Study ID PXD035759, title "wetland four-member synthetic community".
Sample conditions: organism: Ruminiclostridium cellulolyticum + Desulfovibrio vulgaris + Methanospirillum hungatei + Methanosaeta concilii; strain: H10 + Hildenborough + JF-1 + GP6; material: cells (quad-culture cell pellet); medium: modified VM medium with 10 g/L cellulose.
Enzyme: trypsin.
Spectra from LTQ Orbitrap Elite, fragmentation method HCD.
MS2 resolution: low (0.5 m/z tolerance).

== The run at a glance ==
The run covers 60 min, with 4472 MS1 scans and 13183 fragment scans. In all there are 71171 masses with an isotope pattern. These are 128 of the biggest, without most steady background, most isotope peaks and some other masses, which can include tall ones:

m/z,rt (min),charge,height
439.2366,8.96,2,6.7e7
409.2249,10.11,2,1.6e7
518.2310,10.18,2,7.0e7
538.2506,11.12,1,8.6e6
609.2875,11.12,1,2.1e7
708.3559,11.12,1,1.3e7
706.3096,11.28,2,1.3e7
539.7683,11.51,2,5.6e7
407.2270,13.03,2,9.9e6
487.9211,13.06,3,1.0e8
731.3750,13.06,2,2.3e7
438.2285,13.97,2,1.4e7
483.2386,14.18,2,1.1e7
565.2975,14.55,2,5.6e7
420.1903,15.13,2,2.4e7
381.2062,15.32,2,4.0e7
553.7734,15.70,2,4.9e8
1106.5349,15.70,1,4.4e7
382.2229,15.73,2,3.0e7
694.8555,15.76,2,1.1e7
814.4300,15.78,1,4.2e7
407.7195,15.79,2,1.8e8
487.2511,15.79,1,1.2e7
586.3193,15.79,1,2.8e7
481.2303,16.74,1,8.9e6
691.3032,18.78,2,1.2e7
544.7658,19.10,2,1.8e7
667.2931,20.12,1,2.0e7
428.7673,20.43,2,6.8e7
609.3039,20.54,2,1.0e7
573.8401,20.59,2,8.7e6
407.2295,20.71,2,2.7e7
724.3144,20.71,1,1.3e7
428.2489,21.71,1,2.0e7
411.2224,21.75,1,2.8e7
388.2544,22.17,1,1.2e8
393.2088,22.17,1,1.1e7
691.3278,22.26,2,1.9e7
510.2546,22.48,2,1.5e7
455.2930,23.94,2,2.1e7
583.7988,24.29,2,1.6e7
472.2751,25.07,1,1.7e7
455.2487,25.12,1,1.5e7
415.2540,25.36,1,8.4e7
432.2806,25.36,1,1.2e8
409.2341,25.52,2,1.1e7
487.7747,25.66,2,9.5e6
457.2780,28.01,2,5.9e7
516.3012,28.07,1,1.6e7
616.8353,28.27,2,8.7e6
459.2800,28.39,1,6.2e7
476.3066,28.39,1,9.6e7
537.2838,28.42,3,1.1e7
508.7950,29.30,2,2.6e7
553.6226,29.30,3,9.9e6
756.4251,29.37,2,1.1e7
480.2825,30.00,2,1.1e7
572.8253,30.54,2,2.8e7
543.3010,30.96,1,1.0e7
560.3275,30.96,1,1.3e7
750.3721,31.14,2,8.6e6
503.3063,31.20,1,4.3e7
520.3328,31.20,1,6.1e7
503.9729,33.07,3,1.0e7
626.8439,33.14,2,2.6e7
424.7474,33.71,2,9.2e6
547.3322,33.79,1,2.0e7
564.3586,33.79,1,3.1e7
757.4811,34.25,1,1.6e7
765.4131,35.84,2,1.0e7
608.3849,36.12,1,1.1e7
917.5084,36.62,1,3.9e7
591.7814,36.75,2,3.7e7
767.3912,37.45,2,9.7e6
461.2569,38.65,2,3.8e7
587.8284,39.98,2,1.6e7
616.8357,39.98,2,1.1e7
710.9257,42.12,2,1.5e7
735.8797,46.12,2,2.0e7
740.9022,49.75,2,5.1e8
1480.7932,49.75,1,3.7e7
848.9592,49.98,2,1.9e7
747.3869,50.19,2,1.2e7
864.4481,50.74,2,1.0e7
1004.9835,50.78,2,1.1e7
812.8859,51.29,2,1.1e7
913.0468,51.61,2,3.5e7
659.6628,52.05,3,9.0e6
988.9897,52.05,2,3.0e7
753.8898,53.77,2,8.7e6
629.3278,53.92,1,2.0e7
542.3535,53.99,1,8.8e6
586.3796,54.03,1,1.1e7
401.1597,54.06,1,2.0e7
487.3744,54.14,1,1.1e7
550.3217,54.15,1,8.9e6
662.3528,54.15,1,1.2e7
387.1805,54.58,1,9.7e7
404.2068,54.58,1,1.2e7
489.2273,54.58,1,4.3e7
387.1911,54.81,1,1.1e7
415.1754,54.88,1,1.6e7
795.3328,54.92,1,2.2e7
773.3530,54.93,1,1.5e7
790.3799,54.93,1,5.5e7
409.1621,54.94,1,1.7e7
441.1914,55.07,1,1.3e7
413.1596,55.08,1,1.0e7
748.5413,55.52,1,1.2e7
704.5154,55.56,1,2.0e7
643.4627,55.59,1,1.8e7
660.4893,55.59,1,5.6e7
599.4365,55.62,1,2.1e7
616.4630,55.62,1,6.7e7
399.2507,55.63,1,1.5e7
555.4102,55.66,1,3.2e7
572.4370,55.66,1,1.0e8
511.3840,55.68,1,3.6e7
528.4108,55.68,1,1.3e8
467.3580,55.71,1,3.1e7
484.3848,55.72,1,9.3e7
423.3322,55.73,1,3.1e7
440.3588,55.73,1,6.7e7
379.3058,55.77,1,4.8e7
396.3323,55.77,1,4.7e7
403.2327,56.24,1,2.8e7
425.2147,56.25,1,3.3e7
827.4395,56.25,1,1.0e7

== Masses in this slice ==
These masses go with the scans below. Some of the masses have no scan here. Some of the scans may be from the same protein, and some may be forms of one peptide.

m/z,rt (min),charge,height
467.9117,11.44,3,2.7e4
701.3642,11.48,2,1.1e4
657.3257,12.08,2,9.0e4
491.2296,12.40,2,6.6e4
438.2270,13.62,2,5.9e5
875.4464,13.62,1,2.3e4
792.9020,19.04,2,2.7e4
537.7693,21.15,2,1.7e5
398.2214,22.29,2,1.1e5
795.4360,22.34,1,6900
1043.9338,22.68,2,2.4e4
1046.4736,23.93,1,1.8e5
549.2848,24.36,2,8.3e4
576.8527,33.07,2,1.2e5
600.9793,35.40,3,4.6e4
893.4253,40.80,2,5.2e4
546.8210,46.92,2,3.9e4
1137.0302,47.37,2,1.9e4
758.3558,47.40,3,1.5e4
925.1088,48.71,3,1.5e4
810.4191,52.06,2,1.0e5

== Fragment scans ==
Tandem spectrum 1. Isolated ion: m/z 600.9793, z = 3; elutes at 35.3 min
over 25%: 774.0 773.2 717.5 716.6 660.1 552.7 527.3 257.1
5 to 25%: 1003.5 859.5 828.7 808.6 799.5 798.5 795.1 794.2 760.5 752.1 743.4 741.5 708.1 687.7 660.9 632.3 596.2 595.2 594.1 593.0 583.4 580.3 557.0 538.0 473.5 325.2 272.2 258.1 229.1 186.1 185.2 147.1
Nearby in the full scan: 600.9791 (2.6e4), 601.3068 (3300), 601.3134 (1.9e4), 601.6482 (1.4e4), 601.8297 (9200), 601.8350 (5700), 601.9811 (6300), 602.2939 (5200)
Best candidate: AGQLLDEAGWKLNSNGK (very high)
Protein: Extracellular solute-binding protein family 5 (Ccel_1768, B8I2X6)
Explained peaks: 716.6 = y13(2+), 660.1 = y12(2+), 773.2 = y14(2+), 257.1 = b3, 538.0 = y10(2+), 760.5 = y7, 186.1 = y2-H2O, 799.5 = b15(2+), 595.2 = prec-H2O(3+), 743.4 = y7-NH3, 229.1 = a3, 580.3 = b6-H2O, 1003.5 = y9, 632.3 = y6, 798.5 = b8, 147.1 = y1, 473.5 = y8(2+)

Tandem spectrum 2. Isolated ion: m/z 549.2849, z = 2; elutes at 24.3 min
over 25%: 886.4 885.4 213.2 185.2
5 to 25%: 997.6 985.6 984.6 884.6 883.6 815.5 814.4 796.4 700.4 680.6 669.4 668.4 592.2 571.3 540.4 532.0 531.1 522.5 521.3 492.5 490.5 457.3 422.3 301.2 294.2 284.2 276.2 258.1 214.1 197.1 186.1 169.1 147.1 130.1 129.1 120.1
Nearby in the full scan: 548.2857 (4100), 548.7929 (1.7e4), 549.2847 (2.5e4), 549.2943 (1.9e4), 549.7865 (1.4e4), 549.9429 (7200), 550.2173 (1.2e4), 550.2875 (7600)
Best candidate: LVANENYFK (very high)
Protein: Extracellular solute-binding protein family 5 (Ccel_1768, B8I2X6)
Explained peaks: 885.4 = y7, 185.2 = a2, 886.4 = y7+i, 213.2 = b2, 814.4 = y6, 984.6 = y8, 147.1 = y1, 129.1 = y1-H2O, 294.2 = y2, 540.4 = prec-H2O(2+), 571.3 = y4, 700.4 = y5, 815.5 = y6+i, 457.3 = y3, 276.2 = y2-H2O, 985.6 = y8+i, 796.4 = y6-H2O, 120.1 = imm(F), 284.2 = b3

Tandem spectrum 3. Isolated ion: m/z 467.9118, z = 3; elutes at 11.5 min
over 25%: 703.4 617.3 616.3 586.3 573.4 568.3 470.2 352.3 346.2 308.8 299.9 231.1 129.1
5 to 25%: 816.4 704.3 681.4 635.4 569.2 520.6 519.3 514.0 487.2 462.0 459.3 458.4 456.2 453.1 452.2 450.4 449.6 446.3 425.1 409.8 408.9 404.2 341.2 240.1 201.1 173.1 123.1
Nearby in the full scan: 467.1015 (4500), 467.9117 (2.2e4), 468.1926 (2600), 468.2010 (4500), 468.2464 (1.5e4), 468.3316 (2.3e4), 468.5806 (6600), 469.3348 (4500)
Best candidate: QQTEVLSPDKEK (very high)
Protein: Coiled-coil protein (MCON_1911, F4BW60, Methanothrix soehngenii)
Explained peaks: 616.3 = y5, 308.8 = y5(2+), 703.4 = y6, 568.3 = b5-H2O, 352.3 = y6(2+), 129.1 = y1-H2O or b2(2+), 573.4 = y10(2+), 470.2 = b4-NH3, 586.3 = b5, 617.3 = y5+i, 458.4 = y8(2+), 462.0 = prec-H2O(3+), 341.2 = b3-NH3 or b6-H2O(2+), 816.4 = y7, 704.3 = y6+i, 240.1 = b2-NH3, 569.2 = b5-H2O+i, 408.9 = y7(2+), 681.4 = b6-H2O, 404.2 = y3, 519.3 = y4, 487.2 = b4

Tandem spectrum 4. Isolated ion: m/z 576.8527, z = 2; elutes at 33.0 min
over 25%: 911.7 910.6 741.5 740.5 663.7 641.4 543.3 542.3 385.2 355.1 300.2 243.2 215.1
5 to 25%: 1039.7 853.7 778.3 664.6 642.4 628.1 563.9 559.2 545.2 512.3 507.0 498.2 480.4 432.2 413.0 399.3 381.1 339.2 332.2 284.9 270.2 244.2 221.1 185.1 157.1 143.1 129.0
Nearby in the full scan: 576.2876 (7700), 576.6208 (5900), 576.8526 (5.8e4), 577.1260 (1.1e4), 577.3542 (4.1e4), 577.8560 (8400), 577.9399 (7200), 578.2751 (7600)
Best candidate: IEGIVVPIQGK (very high)
Protein: Sporulation protein, YlmC/YmxH family (Ccel_2060, B8I3X3)
Explained peaks: 542.3 = y5, 910.6 = y9, 740.5 = y7, 243.2 = b2, 300.2 = b3, 215.1 = a2, 641.4 = y6, 741.5 = y7+i, 911.7 = y9+i, 543.3 = y5+i, 385.2 = a4, 1039.7 = y10, 332.2 = y3, 512.3 = b5, 642.4 = y6+i

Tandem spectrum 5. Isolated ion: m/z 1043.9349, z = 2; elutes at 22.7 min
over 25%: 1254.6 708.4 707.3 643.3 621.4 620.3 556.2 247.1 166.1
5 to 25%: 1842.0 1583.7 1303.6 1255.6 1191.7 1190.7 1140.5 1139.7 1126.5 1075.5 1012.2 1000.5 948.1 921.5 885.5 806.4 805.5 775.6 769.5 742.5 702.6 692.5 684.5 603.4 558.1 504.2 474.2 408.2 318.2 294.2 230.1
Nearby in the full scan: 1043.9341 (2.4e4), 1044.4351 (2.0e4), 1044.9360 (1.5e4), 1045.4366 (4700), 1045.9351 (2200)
Best candidate: VM(ox)AGETDIDM(diox)ADVSPDNMK (very low); else VM(ox)AGETDIDMADVSPDNM(diox)K (very low)
The doubt is over which residue is modified.
Protein: Extracellular solute-binding protein family 5 (Ccel_1768, B8I2X6), if the peptide is right
Explained peaks for the leading candidate: 247.1 = b2, 1254.6 = y11, 318.2 = b3, 1255.6 = y11+i, 504.2 = b5, 1583.7 = y14, 692.5 = a7, 684.5 = y12(2+), 805.5 = a8, 885.5 = y16(2+), 1139.7 = y10, 230.1 = b2-NH3

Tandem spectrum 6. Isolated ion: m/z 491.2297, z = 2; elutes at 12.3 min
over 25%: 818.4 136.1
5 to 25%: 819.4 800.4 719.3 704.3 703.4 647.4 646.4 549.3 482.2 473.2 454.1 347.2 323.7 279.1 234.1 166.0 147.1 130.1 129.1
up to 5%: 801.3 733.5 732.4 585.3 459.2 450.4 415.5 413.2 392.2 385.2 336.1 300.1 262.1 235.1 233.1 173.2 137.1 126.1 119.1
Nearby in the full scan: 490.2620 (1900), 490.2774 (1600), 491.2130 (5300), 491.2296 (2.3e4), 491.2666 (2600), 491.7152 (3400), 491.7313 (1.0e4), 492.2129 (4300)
Best candidate: YDGPSDISK (very high)
Protein: Extracellular solute-binding protein family 5 (Ccel_1768, B8I2X6)
Explained peaks: 818.4 = y8, 646.4 = y6, 703.4 = y7, 819.4 = y8+i, 234.1 = y2, 147.1 = y1, 800.4 = y8-H2O, 129.1 = y1-H2O, 704.3 = y7+i, 347.2 = y3, 279.1 = b2, 647.4 = y6+i, 323.7 = y6(2+), 482.2 = prec-H2O(2+), 549.3 = y5, 336.1 = b3

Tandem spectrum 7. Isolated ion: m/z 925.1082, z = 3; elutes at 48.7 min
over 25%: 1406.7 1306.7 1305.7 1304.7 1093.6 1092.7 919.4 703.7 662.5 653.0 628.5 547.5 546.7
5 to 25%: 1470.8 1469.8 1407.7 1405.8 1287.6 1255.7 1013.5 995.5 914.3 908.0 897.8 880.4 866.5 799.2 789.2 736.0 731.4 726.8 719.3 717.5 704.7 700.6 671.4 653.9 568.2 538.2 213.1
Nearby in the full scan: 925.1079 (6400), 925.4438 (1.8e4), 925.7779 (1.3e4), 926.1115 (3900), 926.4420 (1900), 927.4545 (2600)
Best candidate: KQLDAYFM(ox)ANGLTPDPDNSLANAYK (high)
Protein: Extracellular solute-binding protein family 5 (Ccel_1768, B8I2X6)
Explained peaks: 1304.7 = y12, 653.0 = y12(2+), 1305.7 = y12+i, 1092.7 = y10, 703.7 = y13(2+), 1093.6 = y10+i, 919.4 = prec-H2O(3+), 546.7 = y10(2+), 628.5 = b11(2+), 662.5 = y6-NH3, 719.3 = b6, 1405.8 = y13, 1255.7 = b11, 880.4 = y8, 866.5 = b7, 995.5 = y9, 1287.6 = y12-NH3, 1469.8 = b13, 1013.5 = b8

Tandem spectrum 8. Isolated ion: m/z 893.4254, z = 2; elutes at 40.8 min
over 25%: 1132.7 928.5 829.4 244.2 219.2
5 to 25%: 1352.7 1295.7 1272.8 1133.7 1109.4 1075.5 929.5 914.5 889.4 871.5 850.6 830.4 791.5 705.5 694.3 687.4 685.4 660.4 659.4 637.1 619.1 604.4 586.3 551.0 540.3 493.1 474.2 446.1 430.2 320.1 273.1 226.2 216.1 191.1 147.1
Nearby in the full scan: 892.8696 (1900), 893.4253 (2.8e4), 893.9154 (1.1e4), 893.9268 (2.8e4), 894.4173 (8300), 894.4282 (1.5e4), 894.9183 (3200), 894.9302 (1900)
Best candidate: FATNGYGFVGLNDADPK (very high)
Protein: Extracellular solute-binding protein family 5 (Ccel_1768, B8I2X6)
Explained peaks: 244.2 = y2, 829.4 = y8, 1132.7 = y11, 928.5 = y9, 219.2 = b2, 474.2 = b5-NH3, 1133.7 = y11+i, 191.1 = a2, 659.4 = y6, 1075.5 = y10, 1352.7 = y13, 430.2 = y4, 226.2 = y2-H2O, 694.3 = b7-NH3, 929.5 = y9+i, 830.4 = y8+i, 147.1 = y1, 320.1 = b3, 1295.7 = y12

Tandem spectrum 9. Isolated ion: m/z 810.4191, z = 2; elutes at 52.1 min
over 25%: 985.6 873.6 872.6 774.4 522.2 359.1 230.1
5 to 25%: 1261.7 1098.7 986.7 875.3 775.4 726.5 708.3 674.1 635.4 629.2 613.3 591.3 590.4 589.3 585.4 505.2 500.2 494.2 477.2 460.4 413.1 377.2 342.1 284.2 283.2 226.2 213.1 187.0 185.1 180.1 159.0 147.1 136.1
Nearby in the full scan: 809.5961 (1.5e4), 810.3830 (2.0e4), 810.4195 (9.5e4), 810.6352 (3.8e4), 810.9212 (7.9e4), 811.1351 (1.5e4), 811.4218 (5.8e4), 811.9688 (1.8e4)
Best candidate: DNEYIIPWESIIK (very high)
Protein: Sporulation protein, YlmC/YmxH family (Ccel_2060, B8I3X3)
Explained peaks: 872.6 = y7, 359.1 = b3, 985.6 = y8, 230.1 = b2, 522.2 = b4, 873.6 = y7+i, 136.1 = imm(Y), 986.7 = y8+i, 1098.7 = y9, 147.1 = y1, 494.2 = a4, 342.1 = b3-NH3, 635.4 = b5, 1261.7 = y10, 213.1 = b2-NH3, 589.3 = y5, 505.2 = b4-NH3, 460.4 = y4

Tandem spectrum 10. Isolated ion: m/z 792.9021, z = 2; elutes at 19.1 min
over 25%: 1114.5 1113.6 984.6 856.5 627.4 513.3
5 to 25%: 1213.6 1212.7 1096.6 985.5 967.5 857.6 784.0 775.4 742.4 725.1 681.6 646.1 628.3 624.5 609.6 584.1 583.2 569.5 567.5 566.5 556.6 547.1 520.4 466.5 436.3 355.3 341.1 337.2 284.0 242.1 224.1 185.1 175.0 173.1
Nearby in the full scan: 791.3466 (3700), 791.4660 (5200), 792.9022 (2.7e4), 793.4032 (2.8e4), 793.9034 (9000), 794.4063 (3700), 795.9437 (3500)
Best candidate: IGTTVEQNDNPQIR (very high)
Protein: Large ribosomal subunit protein uL30 (rpmD, B8I7Z7)
Explained peaks: 1113.6 = y9, 984.6 = y8, 1114.5 = y9+i, 513.3 = y4, 627.4 = y5, 856.5 = y7, 355.3 = b4-H2O, 1212.7 = y10, 985.5 = y8+i, 784.0 = prec-H2O(2+), 742.4 = y6, 175.0 = y1, 1096.6 = y9-NH3, 857.6 = y7+i, 967.5 = y8-NH3, 1213.6 = y10+i, 628.3 = y5+i

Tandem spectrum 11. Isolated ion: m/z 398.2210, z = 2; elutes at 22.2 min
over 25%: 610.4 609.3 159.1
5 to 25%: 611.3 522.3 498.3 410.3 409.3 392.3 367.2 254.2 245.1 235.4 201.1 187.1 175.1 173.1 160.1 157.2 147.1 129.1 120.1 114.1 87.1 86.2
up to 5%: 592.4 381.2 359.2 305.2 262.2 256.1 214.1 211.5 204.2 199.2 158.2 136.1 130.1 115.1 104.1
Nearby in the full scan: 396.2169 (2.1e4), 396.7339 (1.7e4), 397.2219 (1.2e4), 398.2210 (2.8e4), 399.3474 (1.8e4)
Best candidate: SVSIFSR (very high)
Protein: ATPase, P-type (Transporting), HAD superfamily, subfamily IC (Ccel_1038, B8I9E0)
Explained peaks: 159.1 = a2, 609.3 = y5, 610.4 = y5+i, 120.1 = imm(F), 409.3 = y3, 187.1 = b2, 86.2 = imm(L/I), 175.1 = y1, 522.3 = y4, 392.3 = y3-NH3, 410.3 = y3+i, 245.1 = y2-NH3, 157.2 = y1-H2O, 256.1 = b3-H2O, 262.2 = y2, 305.2 = y5(2+), 592.4 = y5-NH3

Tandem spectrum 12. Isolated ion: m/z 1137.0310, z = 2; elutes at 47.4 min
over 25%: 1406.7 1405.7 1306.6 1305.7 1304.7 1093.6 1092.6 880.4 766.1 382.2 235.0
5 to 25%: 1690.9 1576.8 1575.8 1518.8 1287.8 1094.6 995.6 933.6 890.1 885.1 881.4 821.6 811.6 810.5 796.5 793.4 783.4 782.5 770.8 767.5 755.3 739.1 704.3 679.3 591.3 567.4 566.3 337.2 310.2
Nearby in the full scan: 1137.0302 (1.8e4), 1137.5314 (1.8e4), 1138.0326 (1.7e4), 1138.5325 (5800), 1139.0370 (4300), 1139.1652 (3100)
Against scan 7, this peptide measures about 500.26 Da lighter. The peaks in common include that scan's y8, y9, y10, y12 and y13. Moved by the same mass: scan 7's b11 to 755.3 (b7 here).
Best candidate: AYFMANGLTPDPDNSLANAYK (very high)
Protein: Extracellular solute-binding protein family 5 (Ccel_1768, B8I2X6)
Explained peaks: 1092.6 = y10, 1304.7 = y12, 1305.7 = y12+i, 382.2 = b3, 1093.6 = y10+i, 1405.7 = y13, 1406.7 = y13+i, 235.0 = b2, 880.4 = y8, 1575.8 = y15, 679.3 = y6, 755.3 = b7, 1576.8 = y15+i, 566.3 = y5 or b5-H2O, 995.6 = y9, 881.4 = y8+i, 310.2 = y2, 1518.8 = y14

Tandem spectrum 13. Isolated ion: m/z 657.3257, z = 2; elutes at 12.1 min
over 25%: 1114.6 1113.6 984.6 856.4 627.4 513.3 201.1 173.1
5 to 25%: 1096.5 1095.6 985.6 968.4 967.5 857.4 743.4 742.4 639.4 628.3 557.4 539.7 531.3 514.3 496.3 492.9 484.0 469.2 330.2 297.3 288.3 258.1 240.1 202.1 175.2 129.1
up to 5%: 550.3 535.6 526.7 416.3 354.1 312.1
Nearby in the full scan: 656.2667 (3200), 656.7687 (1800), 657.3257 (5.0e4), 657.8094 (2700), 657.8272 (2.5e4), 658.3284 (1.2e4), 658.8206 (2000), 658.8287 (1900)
Compared with scan 10, the neutral mass is about 271.15 Da lighter. Recurring here: that scan's y1, y4, y5, y6, y7, y8 and y9.
Best candidate: TVEQNDNPQIR (very high)
Protein: Large ribosomal subunit protein uL30 (rpmD, B8I7Z7)
Explained peaks: 173.1 = a2, 513.3 = y4, 856.4 = y7, 1113.6 = y9, 201.1 = b2, 627.4 = y5, 984.6 = y8, 1114.6 = y9+i, 175.2 = y1, 742.4 = y6, 288.3 = y2, 985.6 = y8+i, 857.4 = y7+i, 514.3 = y4+i, 484.0 = y8-H2O(2+), 628.3 = y5+i, 492.9 = y8(2+), 330.2 = b3, 1096.5 = y9-NH3, 1095.6 = y9-H2O, 967.5 = y8-NH3, 557.4 = y9(2+), 743.4 = y6+i, 496.3 = y4-NH3, 416.3 = y3, 312.1 = b3-H2O

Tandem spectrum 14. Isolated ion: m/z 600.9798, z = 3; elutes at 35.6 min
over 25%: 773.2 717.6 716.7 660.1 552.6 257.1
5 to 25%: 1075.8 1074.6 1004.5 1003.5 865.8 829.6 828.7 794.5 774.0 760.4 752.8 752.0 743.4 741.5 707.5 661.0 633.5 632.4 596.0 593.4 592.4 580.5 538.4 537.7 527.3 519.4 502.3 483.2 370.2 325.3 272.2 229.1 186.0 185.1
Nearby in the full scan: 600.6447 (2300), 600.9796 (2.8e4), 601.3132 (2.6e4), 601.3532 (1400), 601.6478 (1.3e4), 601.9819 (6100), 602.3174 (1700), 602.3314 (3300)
Same precursor as scan 1 and at about the same time. Shared peaks include that scan's b3, y6, y7, y9, y10(2+), y12(2+), y13(2+) and y14(2+).
Best candidate: AGQLLDEAGWKLNSNGK (very high)
Protein: Extracellular solute-binding protein family 5 (Ccel_1768, B8I2X6)
Explained peaks: 716.7 = y13(2+), 773.2 = y14(2+), 660.1 = y12(2+), 257.1 = b3, 632.4 = y6, 707.5 = y13-H2O(2+), 760.4 = y7, 229.1 = a3, 502.3 = y9(2+), 593.4 = y11-H2O(2+), 370.2 = b4, 865.8 = y16(2+), 537.7 = y10(2+), 519.4 = y5, 1003.5 = y9, 743.4 = y7-NH3, 483.2 = b5, 1074.6 = y10

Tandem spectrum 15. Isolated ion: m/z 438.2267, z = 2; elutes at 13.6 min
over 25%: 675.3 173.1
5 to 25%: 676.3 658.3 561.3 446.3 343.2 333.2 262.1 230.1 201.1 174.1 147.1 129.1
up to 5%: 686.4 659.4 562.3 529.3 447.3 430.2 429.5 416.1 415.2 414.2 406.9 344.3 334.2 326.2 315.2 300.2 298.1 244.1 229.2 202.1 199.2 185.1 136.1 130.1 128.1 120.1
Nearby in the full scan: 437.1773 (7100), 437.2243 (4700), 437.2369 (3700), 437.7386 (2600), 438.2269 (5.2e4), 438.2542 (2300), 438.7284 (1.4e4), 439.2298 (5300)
Best candidate: SINDIADK (very high)
Protein: Methionine aminopeptidase (map, B8I1L6)
Explained peaks: 173.1 = a2, 675.3 = y6, 333.2 = y3, 676.3 = y6+i, 201.1 = b2, 446.3 = y4, 561.3 = y5, 262.1 = y2, 147.1 = y1, 658.3 = y6-NH3, 129.1 = y1-H2O, 659.4 = y6-NH3+i, 447.3 = y4+i, 562.3 = y5+i

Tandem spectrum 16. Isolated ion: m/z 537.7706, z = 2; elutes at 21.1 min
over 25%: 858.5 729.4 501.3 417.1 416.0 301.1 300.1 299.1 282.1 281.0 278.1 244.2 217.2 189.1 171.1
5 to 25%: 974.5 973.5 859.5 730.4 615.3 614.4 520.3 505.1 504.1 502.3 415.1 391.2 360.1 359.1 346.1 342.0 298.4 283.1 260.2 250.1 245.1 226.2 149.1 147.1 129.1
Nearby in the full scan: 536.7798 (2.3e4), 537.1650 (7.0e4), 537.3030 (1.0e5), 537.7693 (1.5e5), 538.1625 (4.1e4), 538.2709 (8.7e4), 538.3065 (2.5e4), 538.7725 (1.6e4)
Best candidate: TDEDLSGIPK (very high)
Protein: Phage protein (Ccel_3309, B8I142)
Explained peaks: 244.2 = y2, 217.2 = b2, 858.5 = y8, 189.1 = a2, 729.4 = y7, 501.3 = y5, 859.5 = y8+i, 129.1 = y1-H2O, 973.5 = y9, 147.1 = y1, 614.4 = y6, 730.4 = y7+i, 226.2 = y2-H2O, 346.1 = b3, 974.5 = y9+i

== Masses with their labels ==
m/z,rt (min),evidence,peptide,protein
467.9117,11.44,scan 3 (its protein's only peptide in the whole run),QQTEVLSPDKEK,Coiled-coil protein (F4BW60) (rests on one peptide)
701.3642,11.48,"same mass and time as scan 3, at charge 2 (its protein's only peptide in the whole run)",QQTEVLSPDKEK,Coiled-coil protein (F4BW60) (rests on one peptide)
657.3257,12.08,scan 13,TVEQNDNPQIR,rpmD
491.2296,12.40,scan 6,YDGPSDISK,Extracellular solute-binding protein family 5 (B8I2X6)
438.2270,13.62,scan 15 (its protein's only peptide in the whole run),SINDIADK,map (rests on one peptide)
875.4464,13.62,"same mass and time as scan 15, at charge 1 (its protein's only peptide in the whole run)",SINDIADK,map (rests on one peptide)
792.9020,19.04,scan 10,IGTTVEQNDNPQIR,rpmD
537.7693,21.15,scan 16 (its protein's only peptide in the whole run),TDEDLSGIPK,Phage protein (B8I142) (rests on one peptide)
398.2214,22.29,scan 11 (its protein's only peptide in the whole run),SVSIFSR,"ATPase, P-type (Transporting), HAD superfamily, subfamily IC (B8I9E0) (rests on one peptide)"
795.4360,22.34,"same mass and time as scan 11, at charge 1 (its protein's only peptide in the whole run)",SVSIFSR,"ATPase, P-type (Transporting), HAD superfamily, subfamily IC (B8I9E0) (rests on one peptide)"
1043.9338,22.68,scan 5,VM(ox)AGETDIDM(diox)ADVSPDNMK (only a guess),"Extracellular solute-binding protein family 5 (B8I2X6), if the peptide is right"
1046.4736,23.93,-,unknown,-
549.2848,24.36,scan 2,LVANENYFK,Extracellular solute-binding protein family 5 (B8I2X6)
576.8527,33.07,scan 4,IEGIVVPIQGK,"Sporulation protein, YlmC/YmxH family (B8I3X3)"
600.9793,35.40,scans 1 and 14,AGQLLDEAGWKLNSNGK,Extracellular solute-binding protein family 5 (B8I2X6)
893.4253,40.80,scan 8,FATNGYGFVGLNDADPK,Extracellular solute-binding protein family 5 (B8I2X6)
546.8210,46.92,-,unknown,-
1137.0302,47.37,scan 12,AYFMANGLTPDPDNSLANAYK,Extracellular solute-binding protein family 5 (B8I2X6)
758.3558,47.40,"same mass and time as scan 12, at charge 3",AYFMANGLTPDPDNSLANAYK,Extracellular solute-binding protein family 5 (B8I2X6)
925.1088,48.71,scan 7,KQLDAYFM(ox)ANGLTPDPDNSLANAYK,Extracellular solute-binding protein family 5 (B8I2X6)
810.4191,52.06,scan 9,DNEYIIPWESIIK,"Sporulation protein, YlmC/YmxH family (B8I3X3)"

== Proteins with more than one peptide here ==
- Scans 1, 2, 6, 7, 8, 12 and 14: 6 peptides of Extracellular solute-binding protein family 5 (Ccel_1768, B8I2X6). These scans cover residues 164-172, 263-271, 324-340, 397-413 and 469-493 of its 579 residues. Scan 5 may belong here too.
- Scans 4 and 9: 2 peptides of Sporulation protein, YlmC/YmxH family (Ccel_2060, B8I3X3). These scans cover residues 36-46 and 54-66 of its 86 residues.
- Scans 10 and 13: 2 peptides of Large ribosomal subunit protein uL30 (rpmD, B8I7Z7). These scans cover residues 31-44 of its 59 residues.